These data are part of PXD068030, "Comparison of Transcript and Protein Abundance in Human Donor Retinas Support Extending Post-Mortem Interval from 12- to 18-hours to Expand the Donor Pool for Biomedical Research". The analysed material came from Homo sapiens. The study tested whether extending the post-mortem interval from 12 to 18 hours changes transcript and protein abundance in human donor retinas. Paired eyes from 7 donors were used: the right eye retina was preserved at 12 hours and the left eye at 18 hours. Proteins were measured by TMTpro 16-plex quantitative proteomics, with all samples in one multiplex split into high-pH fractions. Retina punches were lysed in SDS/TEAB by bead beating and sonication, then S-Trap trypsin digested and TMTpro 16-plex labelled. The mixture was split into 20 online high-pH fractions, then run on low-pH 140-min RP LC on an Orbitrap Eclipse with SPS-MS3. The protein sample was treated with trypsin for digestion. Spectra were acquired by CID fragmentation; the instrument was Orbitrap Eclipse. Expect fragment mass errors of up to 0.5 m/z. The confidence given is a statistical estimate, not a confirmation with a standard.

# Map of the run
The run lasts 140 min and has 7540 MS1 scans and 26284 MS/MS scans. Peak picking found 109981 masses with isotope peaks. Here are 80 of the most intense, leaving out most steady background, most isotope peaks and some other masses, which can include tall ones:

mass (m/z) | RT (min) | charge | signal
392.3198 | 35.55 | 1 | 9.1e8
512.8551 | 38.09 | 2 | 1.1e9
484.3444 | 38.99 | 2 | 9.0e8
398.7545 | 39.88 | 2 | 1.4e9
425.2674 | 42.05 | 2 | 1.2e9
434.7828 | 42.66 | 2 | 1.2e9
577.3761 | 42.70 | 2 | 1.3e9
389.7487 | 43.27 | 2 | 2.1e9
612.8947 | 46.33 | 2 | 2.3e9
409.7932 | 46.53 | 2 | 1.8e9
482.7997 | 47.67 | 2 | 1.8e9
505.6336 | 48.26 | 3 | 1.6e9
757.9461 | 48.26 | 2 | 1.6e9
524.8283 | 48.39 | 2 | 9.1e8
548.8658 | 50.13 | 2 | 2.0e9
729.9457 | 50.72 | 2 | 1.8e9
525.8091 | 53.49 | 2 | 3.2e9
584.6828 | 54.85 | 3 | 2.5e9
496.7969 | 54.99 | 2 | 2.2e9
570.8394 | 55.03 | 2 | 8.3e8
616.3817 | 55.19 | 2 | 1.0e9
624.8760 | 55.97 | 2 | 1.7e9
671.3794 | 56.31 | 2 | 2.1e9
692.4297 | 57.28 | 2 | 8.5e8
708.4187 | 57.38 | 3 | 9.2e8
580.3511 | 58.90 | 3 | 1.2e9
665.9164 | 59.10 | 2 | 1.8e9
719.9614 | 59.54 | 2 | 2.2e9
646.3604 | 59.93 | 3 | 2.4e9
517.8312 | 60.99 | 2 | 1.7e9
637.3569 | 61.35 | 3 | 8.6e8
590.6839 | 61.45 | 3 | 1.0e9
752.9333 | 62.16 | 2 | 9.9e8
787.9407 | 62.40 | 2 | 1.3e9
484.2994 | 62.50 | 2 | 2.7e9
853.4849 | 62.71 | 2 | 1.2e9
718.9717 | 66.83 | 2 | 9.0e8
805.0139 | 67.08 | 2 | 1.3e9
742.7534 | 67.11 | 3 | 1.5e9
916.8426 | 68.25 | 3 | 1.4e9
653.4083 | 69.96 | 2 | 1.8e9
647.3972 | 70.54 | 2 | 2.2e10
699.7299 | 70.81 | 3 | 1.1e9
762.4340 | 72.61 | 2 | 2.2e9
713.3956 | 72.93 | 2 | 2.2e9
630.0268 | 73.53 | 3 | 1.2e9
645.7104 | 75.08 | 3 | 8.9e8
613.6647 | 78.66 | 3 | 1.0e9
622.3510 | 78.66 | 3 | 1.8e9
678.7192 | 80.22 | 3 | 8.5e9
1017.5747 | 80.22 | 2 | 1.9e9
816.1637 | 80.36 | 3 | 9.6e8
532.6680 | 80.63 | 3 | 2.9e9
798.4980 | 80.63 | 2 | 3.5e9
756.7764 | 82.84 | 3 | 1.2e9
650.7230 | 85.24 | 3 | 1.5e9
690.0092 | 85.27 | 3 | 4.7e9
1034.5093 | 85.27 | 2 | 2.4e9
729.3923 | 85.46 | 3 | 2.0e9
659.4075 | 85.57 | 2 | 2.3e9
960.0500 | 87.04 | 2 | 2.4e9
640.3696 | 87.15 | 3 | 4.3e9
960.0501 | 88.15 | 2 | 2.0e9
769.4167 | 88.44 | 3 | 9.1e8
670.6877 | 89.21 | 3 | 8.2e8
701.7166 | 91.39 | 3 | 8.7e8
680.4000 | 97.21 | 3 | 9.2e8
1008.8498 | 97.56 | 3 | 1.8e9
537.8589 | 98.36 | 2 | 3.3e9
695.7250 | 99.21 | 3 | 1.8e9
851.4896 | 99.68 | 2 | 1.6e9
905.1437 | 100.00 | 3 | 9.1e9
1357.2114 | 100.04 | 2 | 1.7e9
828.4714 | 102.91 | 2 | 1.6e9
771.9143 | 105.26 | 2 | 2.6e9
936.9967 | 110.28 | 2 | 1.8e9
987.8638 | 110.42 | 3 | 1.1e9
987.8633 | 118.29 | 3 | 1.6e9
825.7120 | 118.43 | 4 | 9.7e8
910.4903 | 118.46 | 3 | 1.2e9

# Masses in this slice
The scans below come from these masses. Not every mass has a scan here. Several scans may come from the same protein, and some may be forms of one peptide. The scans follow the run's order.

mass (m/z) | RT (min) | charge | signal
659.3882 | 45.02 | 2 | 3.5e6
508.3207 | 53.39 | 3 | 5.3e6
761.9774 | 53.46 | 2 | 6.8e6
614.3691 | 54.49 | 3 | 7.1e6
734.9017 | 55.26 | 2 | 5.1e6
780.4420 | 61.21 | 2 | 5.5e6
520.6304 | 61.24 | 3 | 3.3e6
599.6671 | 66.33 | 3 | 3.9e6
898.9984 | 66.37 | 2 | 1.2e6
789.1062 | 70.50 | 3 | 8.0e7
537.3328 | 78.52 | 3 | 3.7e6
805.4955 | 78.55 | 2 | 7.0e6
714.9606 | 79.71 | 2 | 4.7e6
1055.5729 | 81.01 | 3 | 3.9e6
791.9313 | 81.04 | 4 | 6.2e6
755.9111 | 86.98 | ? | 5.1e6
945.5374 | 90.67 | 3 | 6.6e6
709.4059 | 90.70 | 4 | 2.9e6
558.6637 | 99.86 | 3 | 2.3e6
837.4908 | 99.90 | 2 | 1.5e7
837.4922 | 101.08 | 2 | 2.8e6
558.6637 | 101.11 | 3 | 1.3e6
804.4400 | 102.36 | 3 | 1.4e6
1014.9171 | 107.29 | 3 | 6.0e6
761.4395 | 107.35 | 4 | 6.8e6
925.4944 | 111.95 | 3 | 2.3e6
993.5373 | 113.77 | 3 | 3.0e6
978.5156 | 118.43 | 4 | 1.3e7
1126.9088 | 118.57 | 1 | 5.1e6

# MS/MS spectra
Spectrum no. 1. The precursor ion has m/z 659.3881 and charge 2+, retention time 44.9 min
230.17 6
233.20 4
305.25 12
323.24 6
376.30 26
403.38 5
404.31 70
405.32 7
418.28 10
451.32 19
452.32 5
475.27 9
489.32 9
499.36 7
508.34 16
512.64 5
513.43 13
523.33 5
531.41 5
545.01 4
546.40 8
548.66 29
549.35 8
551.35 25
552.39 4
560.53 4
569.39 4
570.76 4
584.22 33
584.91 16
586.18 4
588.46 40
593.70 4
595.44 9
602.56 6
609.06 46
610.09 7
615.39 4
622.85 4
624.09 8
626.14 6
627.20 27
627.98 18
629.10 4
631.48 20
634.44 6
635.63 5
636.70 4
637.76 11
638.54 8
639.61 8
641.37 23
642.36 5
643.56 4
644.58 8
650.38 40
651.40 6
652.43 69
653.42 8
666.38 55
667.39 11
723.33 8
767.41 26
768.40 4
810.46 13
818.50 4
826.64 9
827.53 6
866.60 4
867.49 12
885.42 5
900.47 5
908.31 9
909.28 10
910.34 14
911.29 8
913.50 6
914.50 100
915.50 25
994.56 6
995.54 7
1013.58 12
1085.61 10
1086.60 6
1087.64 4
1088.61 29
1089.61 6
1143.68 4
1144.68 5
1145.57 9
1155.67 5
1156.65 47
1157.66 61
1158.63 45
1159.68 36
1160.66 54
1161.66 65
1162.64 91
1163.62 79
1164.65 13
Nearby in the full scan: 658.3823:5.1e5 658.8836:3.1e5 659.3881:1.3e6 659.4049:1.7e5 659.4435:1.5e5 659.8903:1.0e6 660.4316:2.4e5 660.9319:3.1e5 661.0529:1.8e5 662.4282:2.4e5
Peptide: (tmtpro)-M(ox)VTASGK(tmtpro)
Estimated confidence: moderate
Alternative assignments: (tmtpro)-VFSGDGK(tmtpro) (very low)
Another sequence also explains some of the peaks.
Source protein: ER membrane protein complex subunit 1 (EMC1, Q8N766), if the peptide is right
Explained peaks under the best match: {"y1 +K(tmtpro)": 451.32, "y2 +G": 508.34, "y3 +S": 595.44, "y4 +A": 666.38, "y5 +T": 767.41, "y6 +V": 866.60, "b2 +(tmtpro)-M(ox)V": 551.35, "b3 +T": 652.43, "b4 +A": 723.33, "b5 +S": 810.46, "b6 +G": 867.49, "b3-H2O": 634.44, "a2": 523.33, "parent-H2O++": 650.38, "b2 iso1": 552.39, "b3 iso1": 653.42, "y4 iso1": 667.39, "y5 iso1": 768.40}

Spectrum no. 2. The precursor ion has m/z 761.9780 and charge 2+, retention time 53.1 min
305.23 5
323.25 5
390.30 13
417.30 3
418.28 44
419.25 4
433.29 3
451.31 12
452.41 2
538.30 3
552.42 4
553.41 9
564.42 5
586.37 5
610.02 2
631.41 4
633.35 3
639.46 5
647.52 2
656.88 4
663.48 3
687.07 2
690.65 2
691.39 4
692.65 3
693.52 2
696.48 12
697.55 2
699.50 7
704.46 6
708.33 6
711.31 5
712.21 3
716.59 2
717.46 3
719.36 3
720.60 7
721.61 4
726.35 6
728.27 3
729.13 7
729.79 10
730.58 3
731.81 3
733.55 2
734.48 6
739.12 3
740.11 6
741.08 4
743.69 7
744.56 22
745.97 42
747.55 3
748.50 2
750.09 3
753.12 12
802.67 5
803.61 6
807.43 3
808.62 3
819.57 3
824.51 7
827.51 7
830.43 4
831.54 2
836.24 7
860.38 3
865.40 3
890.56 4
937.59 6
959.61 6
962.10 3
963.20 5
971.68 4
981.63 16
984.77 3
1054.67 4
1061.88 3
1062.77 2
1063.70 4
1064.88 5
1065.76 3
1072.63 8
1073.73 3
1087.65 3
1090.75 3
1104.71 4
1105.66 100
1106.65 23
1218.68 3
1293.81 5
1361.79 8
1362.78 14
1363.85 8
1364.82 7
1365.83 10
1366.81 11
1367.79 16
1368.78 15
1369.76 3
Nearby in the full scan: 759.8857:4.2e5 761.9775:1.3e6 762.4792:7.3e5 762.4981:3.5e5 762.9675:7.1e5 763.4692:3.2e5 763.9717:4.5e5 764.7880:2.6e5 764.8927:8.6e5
Peptide: (tmtpro)-IPALQGSTK(tmtpro)
Estimated confidence: very high
Alternative assignments: -
Source protein: Isoform 4 of Microtubule-associated protein 2 (MAP2, P11137-4)
Explained peaks: {"y1 +K(tmtpro)": 451.31, "y2 +T": 552.42, "y3 +S": 639.46, "y4 +G": 696.48, "y5 +Q": 824.51, "y6 +L": 937.59, "y8 +PA": 1105.66, "y8++": 553.41, "b1 +(tmtpro)-I": 418.28, "b3 +PA": 586.37, "b4 +L": 699.50, "b5 +Q": 827.51, "b7 +GS": 971.68, "b8 +T": 1072.63, "y1-H2O": 433.29, "y5-NH3": 807.43, "y8-H2O": 1087.65, "b8-H2O": 1054.67, "a1": 390.30, "parent-H2O++": 753.12, "b1 iso1": 419.25, "y1 iso1": 452.41, "y4 iso1": 697.55, "b8 iso1": 1073.73, "y8 iso1": 1106.65}

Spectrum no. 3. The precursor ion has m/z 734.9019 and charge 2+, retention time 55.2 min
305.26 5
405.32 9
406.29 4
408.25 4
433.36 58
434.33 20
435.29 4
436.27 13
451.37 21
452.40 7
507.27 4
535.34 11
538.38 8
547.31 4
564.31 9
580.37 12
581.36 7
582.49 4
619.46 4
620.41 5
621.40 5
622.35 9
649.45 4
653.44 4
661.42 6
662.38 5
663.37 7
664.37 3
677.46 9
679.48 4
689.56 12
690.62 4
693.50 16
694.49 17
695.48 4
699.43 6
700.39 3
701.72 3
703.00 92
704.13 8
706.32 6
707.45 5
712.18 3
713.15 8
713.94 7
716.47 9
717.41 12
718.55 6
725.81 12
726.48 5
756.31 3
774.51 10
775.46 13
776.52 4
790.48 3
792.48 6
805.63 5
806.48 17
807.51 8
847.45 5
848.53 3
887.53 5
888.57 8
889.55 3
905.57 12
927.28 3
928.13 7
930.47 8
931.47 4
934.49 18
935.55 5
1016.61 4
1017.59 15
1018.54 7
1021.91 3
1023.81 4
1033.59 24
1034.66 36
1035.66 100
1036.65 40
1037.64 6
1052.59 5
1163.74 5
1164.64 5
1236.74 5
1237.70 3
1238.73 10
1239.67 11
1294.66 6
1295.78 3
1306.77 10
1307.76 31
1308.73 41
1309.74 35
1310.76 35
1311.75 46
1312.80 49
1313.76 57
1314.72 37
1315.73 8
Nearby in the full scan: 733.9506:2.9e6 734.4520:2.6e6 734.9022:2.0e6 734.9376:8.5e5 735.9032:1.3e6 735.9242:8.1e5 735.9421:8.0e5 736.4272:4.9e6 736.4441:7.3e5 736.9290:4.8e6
Peptide: (tmtpro)-MVSIAVGC(cam)ATR
Estimated confidence: moderate
Alternative assignments: -
Source protein: Transketolase (TKT, P29401), if the peptide is right
Explained peaks: {"y4": 507.27, "y5 +G": 564.31, "y6 +V": 663.37, "y8 +IA": 847.45, "y9 +S": 934.49, "y10 +V": 1033.59, "b1 +(tmtpro)-M": 436.27, "b2 +V": 535.34, "b3 +S": 622.35, "b5 +IA": 806.48, "b6 +V": 905.57, "b10": 1294.66, "y5-NH3": 547.31, "y10-NH3": 1016.61, "b4-H2O": 717.41, "b6-H2O": 887.53, "a1": 408.25, "parent-H2O++": 725.81, "y6 iso1": 664.37, "b4-H2O iso1": 718.55, "b5 iso1": 807.51, "y9 iso1": 935.55, "b10 iso1": 1295.78}

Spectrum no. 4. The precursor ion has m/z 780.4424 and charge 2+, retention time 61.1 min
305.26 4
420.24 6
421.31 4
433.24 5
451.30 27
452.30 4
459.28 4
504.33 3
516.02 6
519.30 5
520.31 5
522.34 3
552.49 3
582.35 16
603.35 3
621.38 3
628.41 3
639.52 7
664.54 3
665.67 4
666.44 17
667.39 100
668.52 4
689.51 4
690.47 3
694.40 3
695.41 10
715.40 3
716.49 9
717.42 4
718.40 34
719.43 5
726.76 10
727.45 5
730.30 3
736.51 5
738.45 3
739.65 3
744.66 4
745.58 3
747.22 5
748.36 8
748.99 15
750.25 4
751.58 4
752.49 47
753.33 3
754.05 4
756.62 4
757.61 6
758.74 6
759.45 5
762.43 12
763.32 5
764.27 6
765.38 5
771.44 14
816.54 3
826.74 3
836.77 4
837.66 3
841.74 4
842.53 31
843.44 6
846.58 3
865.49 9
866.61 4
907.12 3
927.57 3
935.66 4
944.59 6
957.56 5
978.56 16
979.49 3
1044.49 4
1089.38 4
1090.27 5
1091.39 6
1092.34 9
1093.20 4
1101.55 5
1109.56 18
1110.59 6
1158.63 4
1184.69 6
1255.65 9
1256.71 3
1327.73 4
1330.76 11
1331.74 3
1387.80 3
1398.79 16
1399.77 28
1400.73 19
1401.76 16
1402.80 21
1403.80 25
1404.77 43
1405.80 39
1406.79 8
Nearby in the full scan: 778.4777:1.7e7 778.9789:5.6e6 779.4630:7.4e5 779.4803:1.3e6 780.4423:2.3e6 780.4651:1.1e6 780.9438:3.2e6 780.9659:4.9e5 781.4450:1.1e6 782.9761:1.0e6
Peptide: (tmtpro)-PGGSDFLMK(tmtpro)
Estimated confidence: very high
Alternative assignments: -
Source protein: Alpha-endosulfine (ENSA, O43768)
Explained peaks: {"y1 +K(tmtpro)": 451.30, "y2 +M": 582.35, "y3 +L": 695.41, "y4 +F": 842.53, "y5 +D": 957.56, "y6 +S": 1044.49, "y7 +G": 1101.55, "y8 +G": 1158.63, "b2 +(tmtpro)-PG": 459.28, "b4 +GS": 603.35, "b5 +D": 718.40, "b6 +F": 865.49, "b7 +L": 978.56, "b8 +M": 1109.56, "parent-H2O++": 771.44, "y1 iso1": 452.30, "b5 iso1": 719.43, "y4 iso1": 843.44, "b6 iso1": 866.61, "b7 iso1": 979.49, "b8 iso1": 1110.59}

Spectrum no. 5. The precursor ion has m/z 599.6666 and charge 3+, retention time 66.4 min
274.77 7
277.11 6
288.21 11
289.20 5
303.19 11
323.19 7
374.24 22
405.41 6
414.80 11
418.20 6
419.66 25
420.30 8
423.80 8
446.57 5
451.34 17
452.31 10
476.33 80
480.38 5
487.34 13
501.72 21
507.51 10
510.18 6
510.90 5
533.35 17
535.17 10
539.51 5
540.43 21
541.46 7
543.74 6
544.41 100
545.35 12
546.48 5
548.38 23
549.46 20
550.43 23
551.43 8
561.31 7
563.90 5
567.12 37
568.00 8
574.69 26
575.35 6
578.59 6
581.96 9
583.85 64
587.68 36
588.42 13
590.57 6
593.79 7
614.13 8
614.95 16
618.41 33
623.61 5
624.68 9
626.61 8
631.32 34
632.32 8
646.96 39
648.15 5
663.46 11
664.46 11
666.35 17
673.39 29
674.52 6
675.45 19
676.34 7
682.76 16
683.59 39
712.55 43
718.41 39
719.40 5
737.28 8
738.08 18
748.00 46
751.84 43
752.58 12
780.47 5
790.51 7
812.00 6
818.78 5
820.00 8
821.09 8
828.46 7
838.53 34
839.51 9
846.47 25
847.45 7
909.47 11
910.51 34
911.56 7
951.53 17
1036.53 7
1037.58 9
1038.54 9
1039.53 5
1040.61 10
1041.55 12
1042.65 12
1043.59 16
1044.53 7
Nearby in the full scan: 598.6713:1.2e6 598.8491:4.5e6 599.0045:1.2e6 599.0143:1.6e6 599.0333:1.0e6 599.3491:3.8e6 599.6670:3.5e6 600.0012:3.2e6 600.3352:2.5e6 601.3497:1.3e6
Peptide: (tmtpro)-IQEYLQSSGLAQR
Estimated confidence: very high
Alternative assignments: -
Source protein: Huntingtin (HTT, P42858)
Explained peaks: {"y2 +QR": 303.19, "y3 +A": 374.24, "y4 +L": 487.34, "y5 +G": 544.41, "y6 +S": 631.32, "y7 +S": 718.41, "y8 +Q": 846.47, "y8++": 423.80, "y9++ +L": 480.38, "b3 +(tmtpro)-IQE": 675.45, "b4 +Y": 838.53, "b5 +L": 951.53, "b6++ +Q": 540.43, "b7++ +S": 583.85, "b10++ +SGL": 712.55, "b11++ +A": 748.00, "b12++ +Q": 812.00, "y8-H2O": 828.46, "b8-H2O++": 618.41, "b9-H2O++": 646.96, "y5 iso1": 545.35, "y6 iso1": 632.32, "b3 iso1": 676.34, "y7 iso1": 719.40, "b4 iso1": 839.51, "y8 iso1": 847.45}

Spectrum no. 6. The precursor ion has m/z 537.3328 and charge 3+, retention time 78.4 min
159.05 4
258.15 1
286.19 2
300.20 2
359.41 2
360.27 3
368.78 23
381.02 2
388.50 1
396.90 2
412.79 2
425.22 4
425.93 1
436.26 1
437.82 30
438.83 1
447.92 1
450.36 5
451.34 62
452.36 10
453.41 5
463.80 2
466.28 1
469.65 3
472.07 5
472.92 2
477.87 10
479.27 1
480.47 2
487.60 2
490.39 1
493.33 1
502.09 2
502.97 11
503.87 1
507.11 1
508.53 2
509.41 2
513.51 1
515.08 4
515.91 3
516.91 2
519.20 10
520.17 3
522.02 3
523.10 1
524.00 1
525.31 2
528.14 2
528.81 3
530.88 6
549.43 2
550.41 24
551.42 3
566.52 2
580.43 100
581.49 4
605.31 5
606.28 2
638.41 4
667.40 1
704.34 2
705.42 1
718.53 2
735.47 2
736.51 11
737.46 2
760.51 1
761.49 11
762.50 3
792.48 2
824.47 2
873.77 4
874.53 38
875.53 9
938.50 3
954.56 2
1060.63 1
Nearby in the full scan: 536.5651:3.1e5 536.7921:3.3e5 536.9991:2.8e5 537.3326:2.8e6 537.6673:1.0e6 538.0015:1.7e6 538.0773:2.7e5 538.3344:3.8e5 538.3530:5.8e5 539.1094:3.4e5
Peptide: (tmtpro)-VDEIIWVK(tmtpro)
Estimated confidence: very high
Alternative assignments: -
Source protein: N(6)-adenosine-methyltransferase catalytic subunit METTL3 (METTL3, Q86U44)
Explained peaks: {"y1 +K(tmtpro)": 451.34, "y2 +V": 550.41, "y3 +W": 736.51, "y3++": 368.78, "y4++ +I": 425.22, "b2 +(tmtpro)-VD": 519.20, "b4 +EI": 761.49, "b5 +I": 874.53, "b5++": 437.82, "b6 +W": 1060.63, "b6++": 530.88, "b7++ +V": 580.43, "Imm-W": 159.05, "y1 iso1": 452.36, "b2 iso1": 520.17, "y2 iso1": 551.42, "y3 iso1": 737.46, "b4 iso1": 762.50, "b5 iso1": 875.53}

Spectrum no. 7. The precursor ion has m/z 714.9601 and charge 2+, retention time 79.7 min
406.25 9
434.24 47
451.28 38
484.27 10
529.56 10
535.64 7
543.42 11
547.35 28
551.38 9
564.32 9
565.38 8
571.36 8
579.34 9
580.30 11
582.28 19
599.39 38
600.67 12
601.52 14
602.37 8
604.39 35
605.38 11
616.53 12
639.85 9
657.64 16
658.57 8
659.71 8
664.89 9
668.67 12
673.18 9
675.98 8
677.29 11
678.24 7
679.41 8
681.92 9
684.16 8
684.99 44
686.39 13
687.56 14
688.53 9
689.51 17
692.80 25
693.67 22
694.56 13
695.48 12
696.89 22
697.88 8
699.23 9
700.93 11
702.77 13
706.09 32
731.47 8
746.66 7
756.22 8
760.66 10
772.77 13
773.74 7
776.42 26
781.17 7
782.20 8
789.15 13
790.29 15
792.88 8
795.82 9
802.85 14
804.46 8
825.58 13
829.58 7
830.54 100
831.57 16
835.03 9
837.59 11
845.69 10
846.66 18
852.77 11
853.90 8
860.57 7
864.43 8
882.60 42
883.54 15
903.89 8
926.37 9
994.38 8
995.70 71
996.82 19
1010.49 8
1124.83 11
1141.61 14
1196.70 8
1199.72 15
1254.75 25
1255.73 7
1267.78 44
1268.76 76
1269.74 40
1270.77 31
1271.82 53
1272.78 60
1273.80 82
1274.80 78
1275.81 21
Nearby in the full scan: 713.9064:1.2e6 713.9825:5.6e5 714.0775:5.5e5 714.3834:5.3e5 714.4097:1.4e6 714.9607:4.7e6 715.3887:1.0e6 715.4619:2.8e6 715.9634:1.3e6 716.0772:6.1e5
Peptide: (tmtpro)-ELGIIPTIIR
Estimated confidence: very high
Alternative assignments: -
Source protein: Probable aminopeptidase NPEPL1 (NPEPL1, Q8NDH3)
Explained peaks: {"y5": 599.39, "y7 +II": 825.58, "y8 +G": 882.60, "y9 +L": 995.70, "b1 +(tmtpro)-E": 434.24, "b2 +L": 547.35, "b3 +G": 604.39, "b5 +II": 830.54, "b9": 1254.75, "b7-H2O": 1010.49, "a1": 406.25, "a4": 689.51, "parent-H2O++": 706.09, "b3 iso1": 605.38, "b5 iso1": 831.57, "y8 iso1": 883.54, "y9 iso1": 996.82, "b9 iso1": 1255.73}

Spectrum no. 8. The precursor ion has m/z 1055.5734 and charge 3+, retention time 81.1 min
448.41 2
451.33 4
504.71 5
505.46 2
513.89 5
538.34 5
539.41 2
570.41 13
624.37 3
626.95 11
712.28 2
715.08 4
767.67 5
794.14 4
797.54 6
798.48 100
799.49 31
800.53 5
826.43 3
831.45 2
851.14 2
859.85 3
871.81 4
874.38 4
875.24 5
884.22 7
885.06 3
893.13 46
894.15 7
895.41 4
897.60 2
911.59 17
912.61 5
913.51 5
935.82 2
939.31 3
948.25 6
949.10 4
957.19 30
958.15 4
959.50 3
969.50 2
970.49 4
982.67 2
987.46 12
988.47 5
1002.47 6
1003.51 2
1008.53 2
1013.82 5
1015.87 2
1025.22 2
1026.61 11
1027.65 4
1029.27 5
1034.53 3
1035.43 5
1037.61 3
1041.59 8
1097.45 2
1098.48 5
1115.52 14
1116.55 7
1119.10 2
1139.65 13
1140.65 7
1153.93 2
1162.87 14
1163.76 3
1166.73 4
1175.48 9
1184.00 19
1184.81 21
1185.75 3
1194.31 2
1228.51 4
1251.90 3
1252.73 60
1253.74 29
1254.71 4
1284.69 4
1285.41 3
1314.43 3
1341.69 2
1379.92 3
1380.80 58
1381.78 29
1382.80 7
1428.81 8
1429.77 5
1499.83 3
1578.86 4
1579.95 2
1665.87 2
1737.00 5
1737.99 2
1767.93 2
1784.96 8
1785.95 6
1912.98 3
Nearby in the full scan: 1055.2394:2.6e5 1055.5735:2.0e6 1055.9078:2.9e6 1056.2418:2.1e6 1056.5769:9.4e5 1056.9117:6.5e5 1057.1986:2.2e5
Peptide: (tmtpro)-ATFSDSLLIQPTSAGSTDR(cit)LPYSK(tmtpro)
Estimated confidence: high
Alternative assignments: -
Source protein: Isoform 4 of Microtubule-associated protein 2 (MAP2, P11137-4)
Explained peaks: {"y1 +K(tmtpro)": 451.33, "y2 +S": 538.34, "y4 +PY": 798.48, "y5 +L": 911.59, "y8 +TDR(cit)": 1284.69, "y10 +GS": 1428.81, "y11 +A": 1499.83, "y12++ +S": 794.14, "y14 +PT": 1784.96, "y14++": 893.13, "y15 +Q": 1912.98, "y15++": 957.19, "y16++ +I": 1013.82, "b3 +(tmtpro)-ATF": 624.37, "b5 +SD": 826.43, "b7 +SL": 1026.61, "b8 +L": 1139.65, "b8++": 570.41, "b9 +I": 1252.73, "b9++": 626.95, "b10 +Q": 1380.80, "b12 +PT": 1578.86, "b13 +S": 1665.87, "b14 +A": 1737.00, "b20++": 1184.00, "y14-NH3": 1767.93, "b7-H2O": 1008.53, "b20-H2O++ or b20-NH3++": 1175.48, "y2 iso1": 539.41, "y4 iso1": 799.49, "y5 iso1": 912.61, "b7 iso1": 1027.65, "b8 iso1": 1140.65, "b9 iso1": 1253.74, "b10 iso1": 1381.78, "y10 iso1": 1429.77, "b12 iso1": 1579.95, "b14 iso1": 1737.99, "y14 iso1": 1785.95}

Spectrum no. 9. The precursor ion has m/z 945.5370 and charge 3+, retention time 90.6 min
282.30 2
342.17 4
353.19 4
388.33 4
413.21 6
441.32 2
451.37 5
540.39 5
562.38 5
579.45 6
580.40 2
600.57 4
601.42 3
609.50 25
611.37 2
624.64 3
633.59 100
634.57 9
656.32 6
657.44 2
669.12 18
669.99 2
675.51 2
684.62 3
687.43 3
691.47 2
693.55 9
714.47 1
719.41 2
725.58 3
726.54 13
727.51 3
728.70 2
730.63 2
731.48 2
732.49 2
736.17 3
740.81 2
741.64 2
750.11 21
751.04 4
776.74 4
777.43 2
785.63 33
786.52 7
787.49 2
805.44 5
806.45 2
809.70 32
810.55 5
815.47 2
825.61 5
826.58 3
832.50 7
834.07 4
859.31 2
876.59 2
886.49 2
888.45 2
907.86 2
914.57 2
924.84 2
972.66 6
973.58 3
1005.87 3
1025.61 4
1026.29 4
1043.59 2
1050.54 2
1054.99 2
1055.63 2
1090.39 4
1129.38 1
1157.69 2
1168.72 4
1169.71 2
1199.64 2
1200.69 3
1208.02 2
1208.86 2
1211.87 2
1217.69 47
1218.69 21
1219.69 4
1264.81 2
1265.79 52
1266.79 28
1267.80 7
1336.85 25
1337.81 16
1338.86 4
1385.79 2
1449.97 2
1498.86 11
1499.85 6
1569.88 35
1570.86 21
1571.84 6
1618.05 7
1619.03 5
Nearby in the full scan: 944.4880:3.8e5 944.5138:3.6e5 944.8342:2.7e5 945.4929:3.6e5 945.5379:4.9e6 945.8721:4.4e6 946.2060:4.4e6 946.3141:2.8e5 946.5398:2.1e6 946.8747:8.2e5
Peptide: (ac)-ADLANEEK(tmtpro)PAIAPPVFVFQK(tmtpro)
Estimated confidence: very high
Alternative assignments: -
Source protein: Ran-binding protein 3 (RANBP3, Q9H6Z4)
Explained peaks: {"y1 +K(tmtpro)": 451.37, "y2 +Q": 579.45, "y3 +F": 726.54, "y4 +V": 825.61, "y5 +F": 972.66, "y7 +PV": 1168.72, "y8 +P": 1265.79, "y8++": 633.59, "y9 +A": 1336.85, "y9++": 669.12, "y10 +I": 1449.97, "y10++": 725.58, "y12 +PA": 1618.05, "y12++": 809.70, "y13++ +K(tmtpro)": 1025.61, "y14++ +E": 1090.39, "y16++ +NE": 1211.87, "b3 +(ac)-ADL": 342.17, "b4 +A": 413.21, "b6 +NE": 656.32, "b8 +EK(tmtpro)": 1217.69, "b8++": 609.50, "b10 +PA": 1385.79, "b10++": 693.55, "b11 +I": 1498.86, "b11++": 750.11, "b12 +A": 1569.88, "b12++": 785.63, "b13++ +P": 834.07, "y2-NH3": 562.38, "b8-H2O": 1199.64, "b8-NH3": 1200.69, "y2 iso1": 580.40, "b6 iso1": 657.44, "y3 iso1": 727.51, "y4 iso1": 826.58, "y5 iso1": 973.58, "y7 iso1": 1169.71, "b8 iso1": 1218.69, "y8 iso1": 1266.79, "y9 iso1": 1337.81, "b11 iso1": 1499.85, "b12 iso1": 1570.86, "y12 iso1": 1619.03}

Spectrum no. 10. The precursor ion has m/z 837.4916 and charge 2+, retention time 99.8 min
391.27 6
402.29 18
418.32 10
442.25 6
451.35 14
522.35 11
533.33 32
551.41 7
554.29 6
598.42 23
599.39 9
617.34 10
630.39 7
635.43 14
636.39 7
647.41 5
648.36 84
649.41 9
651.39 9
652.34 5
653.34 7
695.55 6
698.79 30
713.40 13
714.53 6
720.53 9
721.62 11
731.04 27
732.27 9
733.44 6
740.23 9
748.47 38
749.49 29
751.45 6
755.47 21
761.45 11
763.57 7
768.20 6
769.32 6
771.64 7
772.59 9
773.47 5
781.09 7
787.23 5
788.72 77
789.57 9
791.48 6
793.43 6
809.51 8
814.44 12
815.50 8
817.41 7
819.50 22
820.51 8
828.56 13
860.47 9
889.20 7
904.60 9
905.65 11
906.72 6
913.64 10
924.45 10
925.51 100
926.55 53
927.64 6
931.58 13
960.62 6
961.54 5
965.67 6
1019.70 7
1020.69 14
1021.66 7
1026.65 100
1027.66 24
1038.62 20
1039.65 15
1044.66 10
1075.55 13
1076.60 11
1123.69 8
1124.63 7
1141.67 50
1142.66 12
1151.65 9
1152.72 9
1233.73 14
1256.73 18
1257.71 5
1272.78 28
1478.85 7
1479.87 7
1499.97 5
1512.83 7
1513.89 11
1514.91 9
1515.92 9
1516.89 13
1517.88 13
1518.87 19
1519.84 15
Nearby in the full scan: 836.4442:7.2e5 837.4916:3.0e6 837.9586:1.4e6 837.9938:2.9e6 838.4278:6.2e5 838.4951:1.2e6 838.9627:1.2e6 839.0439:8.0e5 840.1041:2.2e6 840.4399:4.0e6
Peptide: (tmtpro)-LDN(deam)LVAILDINR
Estimated confidence: very high
Alternative assignments: -
Source protein: Transketolase (TKT, P29401)
Explained peaks: {"y3 +INR": 402.29, "y7": 814.44, "y9 +LV": 1026.65, "y10 +N(deam)": 1141.67, "y11 +D": 1256.73, "b1 +(tmtpro)-L": 418.32, "b2 +D": 533.33, "b3 +N(deam)": 648.36, "b4 +L": 761.45, "b5 +V": 860.47, "b6 +A": 931.58, "b7 +I": 1044.66, "b9 +LD": 1272.78, "b11 +IN": 1499.97, "y10-H2O": 1123.69, "y8 or b6-H2O": 913.64, "parent-H2O++": 828.56, "b3 iso1": 649.41, "y7 iso1": 815.50, "y10 iso1": 1142.66, "y11 iso1": 1257.71}

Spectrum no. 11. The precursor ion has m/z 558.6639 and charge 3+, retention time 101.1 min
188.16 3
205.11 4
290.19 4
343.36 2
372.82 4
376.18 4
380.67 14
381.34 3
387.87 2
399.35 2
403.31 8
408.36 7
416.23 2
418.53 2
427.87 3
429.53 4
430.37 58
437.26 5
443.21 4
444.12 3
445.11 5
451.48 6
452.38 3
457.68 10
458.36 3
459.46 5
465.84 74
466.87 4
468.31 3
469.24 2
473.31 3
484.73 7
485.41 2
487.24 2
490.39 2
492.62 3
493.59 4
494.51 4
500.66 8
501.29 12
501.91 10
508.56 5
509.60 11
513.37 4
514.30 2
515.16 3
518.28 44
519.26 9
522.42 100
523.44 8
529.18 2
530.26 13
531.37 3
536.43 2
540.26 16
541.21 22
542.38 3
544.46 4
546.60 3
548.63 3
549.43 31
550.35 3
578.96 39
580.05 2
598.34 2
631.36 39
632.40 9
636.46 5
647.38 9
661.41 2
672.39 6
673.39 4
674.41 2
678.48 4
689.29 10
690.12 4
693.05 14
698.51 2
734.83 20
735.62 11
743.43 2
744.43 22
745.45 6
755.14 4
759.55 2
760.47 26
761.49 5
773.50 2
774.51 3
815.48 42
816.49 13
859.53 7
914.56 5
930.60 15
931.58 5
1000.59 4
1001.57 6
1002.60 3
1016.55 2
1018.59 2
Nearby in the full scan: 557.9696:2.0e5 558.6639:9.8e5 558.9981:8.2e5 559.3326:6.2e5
Peptide: (tmtpro)-LDNLVAILDIN(deam)R
Estimated confidence: very high
Alternative assignments: -
Source protein: Transketolase (TKT, P29401)
Explained peaks: {"y2 +N(deam)R": 290.19, "y3 +I": 403.31, "y4 +D": 518.28, "y5 +L": 631.36, "y6 +I": 744.43, "y6++": 372.82, "y7 +A": 815.48, "y8 +V": 914.56, "y8++": 457.68, "b3 +(tmtpro)-LDN": 647.38, "b4 +L": 760.47, "b5 +V": 859.53, "b5++": 430.37, "b6 +A": 930.60, "b6++": 465.84, "b7++ +I": 522.42, "b8++ +L": 578.96, "b10++ +DI": 693.05, "y4-NH3": 501.29, "y4 iso1": 519.26, "y5 iso1": 632.40, "y6 iso1": 745.45, "b4 iso1": 761.49, "y7 iso1": 816.49, "b6 iso1": 931.58}

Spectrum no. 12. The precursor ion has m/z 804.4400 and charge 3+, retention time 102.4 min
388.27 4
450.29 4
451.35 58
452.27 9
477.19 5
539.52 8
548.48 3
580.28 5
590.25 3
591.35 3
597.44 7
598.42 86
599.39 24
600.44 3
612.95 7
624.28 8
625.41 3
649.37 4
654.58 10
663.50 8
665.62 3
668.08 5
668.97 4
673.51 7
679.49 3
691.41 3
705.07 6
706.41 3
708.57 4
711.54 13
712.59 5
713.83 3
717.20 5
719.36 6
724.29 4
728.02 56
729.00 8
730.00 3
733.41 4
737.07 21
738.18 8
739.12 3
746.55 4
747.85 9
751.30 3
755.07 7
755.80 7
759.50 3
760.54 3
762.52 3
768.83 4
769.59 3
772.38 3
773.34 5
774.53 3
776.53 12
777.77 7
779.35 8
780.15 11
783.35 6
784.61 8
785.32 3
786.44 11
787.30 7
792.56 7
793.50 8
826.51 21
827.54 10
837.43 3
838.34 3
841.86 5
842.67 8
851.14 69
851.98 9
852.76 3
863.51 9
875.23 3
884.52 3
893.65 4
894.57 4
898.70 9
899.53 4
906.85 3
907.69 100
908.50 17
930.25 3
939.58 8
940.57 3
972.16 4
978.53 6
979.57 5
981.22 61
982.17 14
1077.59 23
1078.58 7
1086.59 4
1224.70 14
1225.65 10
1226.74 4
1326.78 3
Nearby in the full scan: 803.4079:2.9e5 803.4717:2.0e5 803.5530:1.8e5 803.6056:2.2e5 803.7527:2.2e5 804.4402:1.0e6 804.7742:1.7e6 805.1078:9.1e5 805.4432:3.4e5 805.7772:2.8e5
Peptide: (tmtpro)-TAGDTLDVFTM(ox)IDIFK(tmtpro)
Estimated confidence: very high
Alternative assignments: -
Source protein: Neuronal membrane glycoprotein M6-a (GPM6A, P51674)
Explained peaks: {"y1 +K(tmtpro)": 451.35, "y2 +F": 598.42, "y3 +I": 711.54, "y4 +D": 826.51, "y6 +M(ox)I": 1086.59, "b4": 649.37, "b6 +TL": 863.51, "b7 +D": 978.53, "b8 +V": 1077.59, "b9 +F": 1224.70, "b10++ +T": 663.50, "b11++ +M(ox)": 737.07, "b12++ +I": 793.50, "b13++ +D": 851.14, "b14++ +I": 907.69, "b15++ +F": 981.22, "b10-H2O++": 654.58, "b11-H2O++": 728.02, "b14-H2O++": 898.70, "y1 iso1": 452.27, "y2 iso1": 599.39, "y3 iso1": 712.59, "y4 iso1": 827.54, "b8 iso1": 1078.58, "b9 iso1": 1225.65}

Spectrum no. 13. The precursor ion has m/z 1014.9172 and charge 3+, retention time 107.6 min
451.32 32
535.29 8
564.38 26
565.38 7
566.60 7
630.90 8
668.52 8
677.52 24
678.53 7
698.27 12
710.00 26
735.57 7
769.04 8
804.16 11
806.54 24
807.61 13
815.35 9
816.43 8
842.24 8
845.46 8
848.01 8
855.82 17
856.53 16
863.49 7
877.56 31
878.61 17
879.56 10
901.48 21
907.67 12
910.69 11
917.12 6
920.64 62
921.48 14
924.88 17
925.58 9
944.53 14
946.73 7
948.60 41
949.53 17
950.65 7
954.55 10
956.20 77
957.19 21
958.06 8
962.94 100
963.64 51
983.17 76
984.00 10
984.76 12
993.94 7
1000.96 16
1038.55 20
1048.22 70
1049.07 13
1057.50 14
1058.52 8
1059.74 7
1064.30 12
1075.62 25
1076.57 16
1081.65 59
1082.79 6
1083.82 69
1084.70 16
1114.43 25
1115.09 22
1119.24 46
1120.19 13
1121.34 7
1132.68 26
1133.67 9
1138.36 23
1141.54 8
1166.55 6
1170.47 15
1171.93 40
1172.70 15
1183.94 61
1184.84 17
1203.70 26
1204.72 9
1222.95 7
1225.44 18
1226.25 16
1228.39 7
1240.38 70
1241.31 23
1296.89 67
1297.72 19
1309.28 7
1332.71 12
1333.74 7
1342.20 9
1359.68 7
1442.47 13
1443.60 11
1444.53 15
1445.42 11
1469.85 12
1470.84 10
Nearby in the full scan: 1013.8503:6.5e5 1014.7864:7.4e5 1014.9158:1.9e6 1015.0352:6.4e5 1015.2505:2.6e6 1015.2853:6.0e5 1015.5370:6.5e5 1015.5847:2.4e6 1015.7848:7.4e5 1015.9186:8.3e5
Peptide: (tmtpro)-DDQVTVIGAGVTLHEALAAAELLK(tmtpro)
Estimated confidence: very high
Alternative assignments: -
Source protein: Transketolase (TKT, P29401)
Explained peaks: {"y1 +K(tmtpro)": 451.32, "y2 +L": 564.38, "y3 +L": 677.52, "y4 +E": 806.54, "y5 +A": 877.56, "y6 +A": 948.60, "y10": 1332.71, "y11 +H": 1469.85, "y11++": 735.57, "y17++": 984.76, "b2 +(tmtpro)-DD": 535.29, "b5 +QVT": 863.49, "b7 +VI": 1075.62, "b11": 1359.68, "b18++": 1048.22, "b19++ +A": 1083.82, "b20++ +A": 1119.24, "b21++ +E": 1183.94, "b22++ +L": 1240.38, "b23++ +L": 1296.89, "b5-H2O": 845.46, "b6-H2O": 944.53, "b15++ or y15++": 920.64, "y16++ or b16++": 956.20, "y8 or b8": 1132.68, "b9 or y9": 1203.70, "y2 iso1": 565.38, "y3 iso1": 678.53, "y4 iso1": 807.61, "y5 iso1": 878.61, "y6 iso1": 949.53, "b7 iso1": 1076.57, "y10 iso1": 1333.74, "y11 iso1": 1470.84}

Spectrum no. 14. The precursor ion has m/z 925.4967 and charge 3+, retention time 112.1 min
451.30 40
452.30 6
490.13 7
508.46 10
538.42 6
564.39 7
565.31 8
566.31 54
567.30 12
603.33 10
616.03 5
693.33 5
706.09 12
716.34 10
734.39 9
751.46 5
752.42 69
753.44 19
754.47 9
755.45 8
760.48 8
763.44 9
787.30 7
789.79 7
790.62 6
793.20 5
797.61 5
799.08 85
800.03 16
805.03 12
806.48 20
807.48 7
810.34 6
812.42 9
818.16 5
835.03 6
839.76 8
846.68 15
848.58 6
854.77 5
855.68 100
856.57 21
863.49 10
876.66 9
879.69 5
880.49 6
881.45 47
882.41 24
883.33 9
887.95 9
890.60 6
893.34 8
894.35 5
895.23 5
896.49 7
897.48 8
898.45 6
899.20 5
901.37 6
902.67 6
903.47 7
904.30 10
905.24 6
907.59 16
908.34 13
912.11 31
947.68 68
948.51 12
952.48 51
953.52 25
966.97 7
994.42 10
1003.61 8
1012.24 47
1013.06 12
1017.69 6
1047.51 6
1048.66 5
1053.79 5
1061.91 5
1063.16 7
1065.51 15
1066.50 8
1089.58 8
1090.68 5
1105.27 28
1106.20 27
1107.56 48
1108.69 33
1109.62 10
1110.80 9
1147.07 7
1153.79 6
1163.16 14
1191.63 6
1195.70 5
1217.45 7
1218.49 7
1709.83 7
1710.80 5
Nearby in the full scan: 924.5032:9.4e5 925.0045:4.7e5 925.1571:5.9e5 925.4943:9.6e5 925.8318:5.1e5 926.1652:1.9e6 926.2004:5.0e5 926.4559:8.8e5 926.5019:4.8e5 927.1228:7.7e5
Peptide: (tmtpro)-TTWLSTISDTDALLAEWDK(tmtpro)
Estimated confidence: very high
Alternative assignments: -
Source protein: von Willebrand factor A domain-containing protein 8 (VWA8, A3KMH1)
Explained peaks: {"y1 +K(tmtpro)": 451.30, "y2 +D": 566.31, "y3 +W": 752.42, "y4 +E": 881.45, "y5 +A": 952.48, "y6 +L": 1065.51, "b3 +(tmtpro)-TTW": 693.33, "b4 +L": 806.48, "b5 +S": 893.34, "b6 +T": 994.42, "b7 +I": 1107.56, "b10++ +SDT": 706.09, "b11++ +D": 763.44, "b12++ +A": 799.08, "b13 +L": 1709.83, "b13++": 855.68, "b14++ +L": 912.11, "b15++ +A": 947.68, "b16++ +E": 1012.24, "b17++ +W": 1105.27, "y3-H2O": 734.39, "y4-H2O": 863.49, "y6-H2O": 1047.51, "b7-H2O": 1089.58, "b13-H2O++": 846.68, "y1 iso1": 452.30, "y2 iso1": 567.30, "y3 iso1": 753.44, "b4 iso1": 807.48, "y4 iso1": 882.41, "b5 iso1": 894.35, "y5 iso1": 953.52, "y6 iso1": 1066.50, "b7-H2O iso1": 1090.68, "b7 iso1": 1108.69, "b13 iso1": 1710.80}

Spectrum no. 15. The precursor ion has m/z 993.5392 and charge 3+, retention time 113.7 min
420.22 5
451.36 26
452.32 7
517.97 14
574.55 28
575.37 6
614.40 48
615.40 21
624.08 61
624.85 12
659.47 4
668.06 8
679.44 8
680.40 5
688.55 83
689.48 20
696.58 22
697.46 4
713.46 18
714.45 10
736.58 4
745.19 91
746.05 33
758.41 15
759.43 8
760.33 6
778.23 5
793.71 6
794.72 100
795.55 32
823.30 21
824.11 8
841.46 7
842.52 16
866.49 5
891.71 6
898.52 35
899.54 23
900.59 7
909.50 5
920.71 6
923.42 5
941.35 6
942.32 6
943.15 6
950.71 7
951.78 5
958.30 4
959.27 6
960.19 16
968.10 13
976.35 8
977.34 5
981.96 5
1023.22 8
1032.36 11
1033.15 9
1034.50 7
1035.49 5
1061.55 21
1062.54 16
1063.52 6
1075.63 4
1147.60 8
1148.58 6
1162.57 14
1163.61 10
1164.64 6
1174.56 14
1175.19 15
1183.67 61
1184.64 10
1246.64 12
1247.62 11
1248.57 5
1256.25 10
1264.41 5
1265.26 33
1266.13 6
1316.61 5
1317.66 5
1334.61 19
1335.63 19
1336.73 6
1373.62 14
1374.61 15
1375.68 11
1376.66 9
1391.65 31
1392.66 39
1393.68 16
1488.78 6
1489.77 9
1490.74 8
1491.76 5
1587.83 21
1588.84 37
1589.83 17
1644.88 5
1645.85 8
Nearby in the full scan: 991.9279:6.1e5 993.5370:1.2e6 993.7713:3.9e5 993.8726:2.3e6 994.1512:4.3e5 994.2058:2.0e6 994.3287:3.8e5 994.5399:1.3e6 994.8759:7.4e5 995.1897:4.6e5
Peptide: (tmtpro)-DPAGIFELVELVGN(deam)GTYGQVYK(tmtpro)
Estimated confidence: high
Alternative assignments: (tmtpro)-DPAGIFELVELVGNGTYGQ(deam)VYK(tmtpro) (very low)
Localization is not certain.
Source protein: TRAF2 and NCK-interacting protein kinase (TNIK, Q9UKE5)
Explained peaks under the best match: {"y1 +K(tmtpro)": 451.36, "y2 +Y": 614.40, "y3 +V": 713.46, "y4 +Q": 841.46, "y5 +G": 898.52, "y6 +Y": 1061.55, "y7 +T": 1162.57, "y9 +N(deam)G": 1334.61, "y9++": 668.06, "y10 +G": 1391.65, "y10++": 696.58, "b1 +(tmtpro)-D": 420.22, "b5": 758.41, "b7 +FE": 1034.50, "b7++": 517.97, "b8 +L": 1147.60, "b9 +V": 1246.64, "b10++ +E": 688.55, "b11 +L": 1488.78, "b11++": 745.19, "b12 +V": 1587.83, "b12++": 794.72, "b13 +G": 1644.88, "y9-H2O": 1316.61, "y9-NH3": 1317.66, "y10-H2O": 1373.62, "y10-NH3": 1374.61, "y1 iso1": 452.32, "y2 iso1": 615.40, "y3 iso1": 714.45, "b5 iso1": 759.43, "y5 iso1": 899.54, "b7 iso1": 1035.49, "y6 iso1": 1062.54, "b8 iso1": 1148.58, "y7 iso1": 1163.61, "b9 iso1": 1247.62, "y9 iso1": 1335.63}

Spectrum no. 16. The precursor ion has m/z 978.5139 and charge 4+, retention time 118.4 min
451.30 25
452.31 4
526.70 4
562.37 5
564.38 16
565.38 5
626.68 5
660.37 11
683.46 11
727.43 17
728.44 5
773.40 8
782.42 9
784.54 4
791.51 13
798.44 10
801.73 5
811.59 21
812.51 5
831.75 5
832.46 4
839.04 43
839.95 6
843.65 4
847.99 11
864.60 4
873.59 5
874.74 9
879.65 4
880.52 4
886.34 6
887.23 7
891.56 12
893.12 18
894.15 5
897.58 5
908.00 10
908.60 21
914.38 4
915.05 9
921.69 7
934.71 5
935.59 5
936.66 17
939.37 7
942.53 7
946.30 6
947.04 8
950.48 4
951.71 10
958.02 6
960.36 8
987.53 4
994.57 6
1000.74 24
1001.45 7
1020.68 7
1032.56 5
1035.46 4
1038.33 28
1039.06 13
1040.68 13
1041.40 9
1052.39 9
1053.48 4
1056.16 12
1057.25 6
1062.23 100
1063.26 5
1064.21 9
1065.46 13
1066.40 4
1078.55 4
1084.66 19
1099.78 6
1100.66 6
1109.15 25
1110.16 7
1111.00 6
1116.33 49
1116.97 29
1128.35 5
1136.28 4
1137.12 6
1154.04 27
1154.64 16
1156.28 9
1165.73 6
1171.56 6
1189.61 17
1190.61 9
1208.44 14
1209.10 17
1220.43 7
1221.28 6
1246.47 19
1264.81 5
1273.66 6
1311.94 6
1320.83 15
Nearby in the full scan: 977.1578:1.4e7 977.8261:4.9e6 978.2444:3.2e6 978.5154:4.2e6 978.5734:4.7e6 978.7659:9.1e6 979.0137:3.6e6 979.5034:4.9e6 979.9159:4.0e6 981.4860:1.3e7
Peptide: (tmtpro)-TAFDEAIAELDTLSEESYK(tmtpro)DSTLIMQLLR
Estimated confidence: high
Alternative assignments: -
Source protein: 14-3-3 protein zeta/delta (YWHAZ, P63104)
Explained peaks: {"y5": 660.37, "y6 +I": 773.40, "y8 +TL": 987.53, "y10 +DS": 1189.61, "y12++ +YK(tmtpro)": 893.12, "y13++ +S": 936.66, "y15++ +EE": 1065.46, "y16++ +S": 1109.15, "y17++ +L": 1165.73, "y19++ +DT": 1273.66, "b6": 939.37, "b14++": 891.56, "b17++ +EES": 1064.21, "b15-H2O++": 947.04, "y11++ or y18+++": 811.59, "b7 or y25-H2O+++": 1052.39, "y10 iso1": 1190.61}

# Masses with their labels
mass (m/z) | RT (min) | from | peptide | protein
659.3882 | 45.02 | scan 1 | (tmtpro)-M(ox)VTASGK(tmtpro) (uncertain) | EMC1, if the peptide is right
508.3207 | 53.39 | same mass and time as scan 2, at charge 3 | (tmtpro)-IPALQGSTK(tmtpro) | MAP2
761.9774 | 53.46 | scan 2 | (tmtpro)-IPALQGSTK(tmtpro) | MAP2
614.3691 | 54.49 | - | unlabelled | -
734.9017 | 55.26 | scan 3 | (tmtpro)-MVSIAVGC(cam)ATR (uncertain) | TKT, if the peptide is right
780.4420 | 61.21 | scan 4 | (tmtpro)-PGGSDFLMK(tmtpro) | ENSA
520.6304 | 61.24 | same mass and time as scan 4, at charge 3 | (tmtpro)-PGGSDFLMK(tmtpro) | ENSA
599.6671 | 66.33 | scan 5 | (tmtpro)-IQEYLQSSGLAQR | HTT
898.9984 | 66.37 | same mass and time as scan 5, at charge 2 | (tmtpro)-IQEYLQSSGLAQR | HTT
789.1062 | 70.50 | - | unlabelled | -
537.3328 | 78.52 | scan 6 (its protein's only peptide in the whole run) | (tmtpro)-VDEIIWVK(tmtpro) | METTL3 (rests on one peptide)
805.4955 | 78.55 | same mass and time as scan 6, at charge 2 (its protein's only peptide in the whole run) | (tmtpro)-VDEIIWVK(tmtpro) | METTL3 (rests on one peptide)
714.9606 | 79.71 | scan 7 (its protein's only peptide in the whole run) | (tmtpro)-ELGIIPTIIR | NPEPL1 (rests on one peptide)
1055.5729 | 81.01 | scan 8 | (tmtpro)-ATFSDSLLIQPTSAGSTDR(cit)LPYSK(tmtpro) | MAP2
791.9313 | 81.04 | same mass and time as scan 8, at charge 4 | (tmtpro)-ATFSDSLLIQPTSAGSTDR(cit)LPYSK(tmtpro) | MAP2
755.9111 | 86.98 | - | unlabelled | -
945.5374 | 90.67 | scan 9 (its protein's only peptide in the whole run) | (ac)-ADLANEEK(tmtpro)PAIAPPVFVFQK(tmtpro) | RANBP3 (rests on one peptide)
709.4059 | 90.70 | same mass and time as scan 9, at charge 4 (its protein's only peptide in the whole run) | (ac)-ADLANEEK(tmtpro)PAIAPPVFVFQK(tmtpro) | RANBP3 (rests on one peptide)
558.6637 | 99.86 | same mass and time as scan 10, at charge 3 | (tmtpro)-LDN(deam)LVAILDINR | TKT
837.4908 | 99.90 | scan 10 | (tmtpro)-LDN(deam)LVAILDINR | TKT
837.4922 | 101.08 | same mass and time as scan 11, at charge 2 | (tmtpro)-LDNLVAILDIN(deam)R | TKT
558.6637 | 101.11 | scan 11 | (tmtpro)-LDNLVAILDIN(deam)R | TKT
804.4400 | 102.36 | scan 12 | (tmtpro)-TAGDTLDVFTM(ox)IDIFK(tmtpro) | GPM6A
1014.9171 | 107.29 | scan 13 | (tmtpro)-DDQVTVIGAGVTLHEALAAAELLK(tmtpro) | TKT
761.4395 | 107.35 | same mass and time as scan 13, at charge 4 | (tmtpro)-DDQVTVIGAGVTLHEALAAAELLK(tmtpro) | TKT
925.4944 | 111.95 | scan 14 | (tmtpro)-TTWLSTISDTDALLAEWDK(tmtpro) | VWA8
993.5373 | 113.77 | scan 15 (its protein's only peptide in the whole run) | (tmtpro)-DPAGIFELVELVGN(deam)GTYGQVYK(tmtpro) (site uncertain) | TNIK (rests on one peptide)
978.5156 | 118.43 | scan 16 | (tmtpro)-TAFDEAIAELDTLSEESYK(tmtpro)DSTLIMQLLR | YWHAZ
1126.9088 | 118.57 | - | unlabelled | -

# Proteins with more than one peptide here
- Scans 2 and 8: 2 peptides of Isoform 4 of Microtubule-associated protein 2 (MAP2, P11137-4). These scans cover residues 179-187 and 202-225 of its 559 residues.
- Scans 10, 11 and 13: 2 peptides of Transketolase (TKT, P29401). These scans cover residues 175-186 and 500-523 of its 623 residues. Scan 3 may belong here too.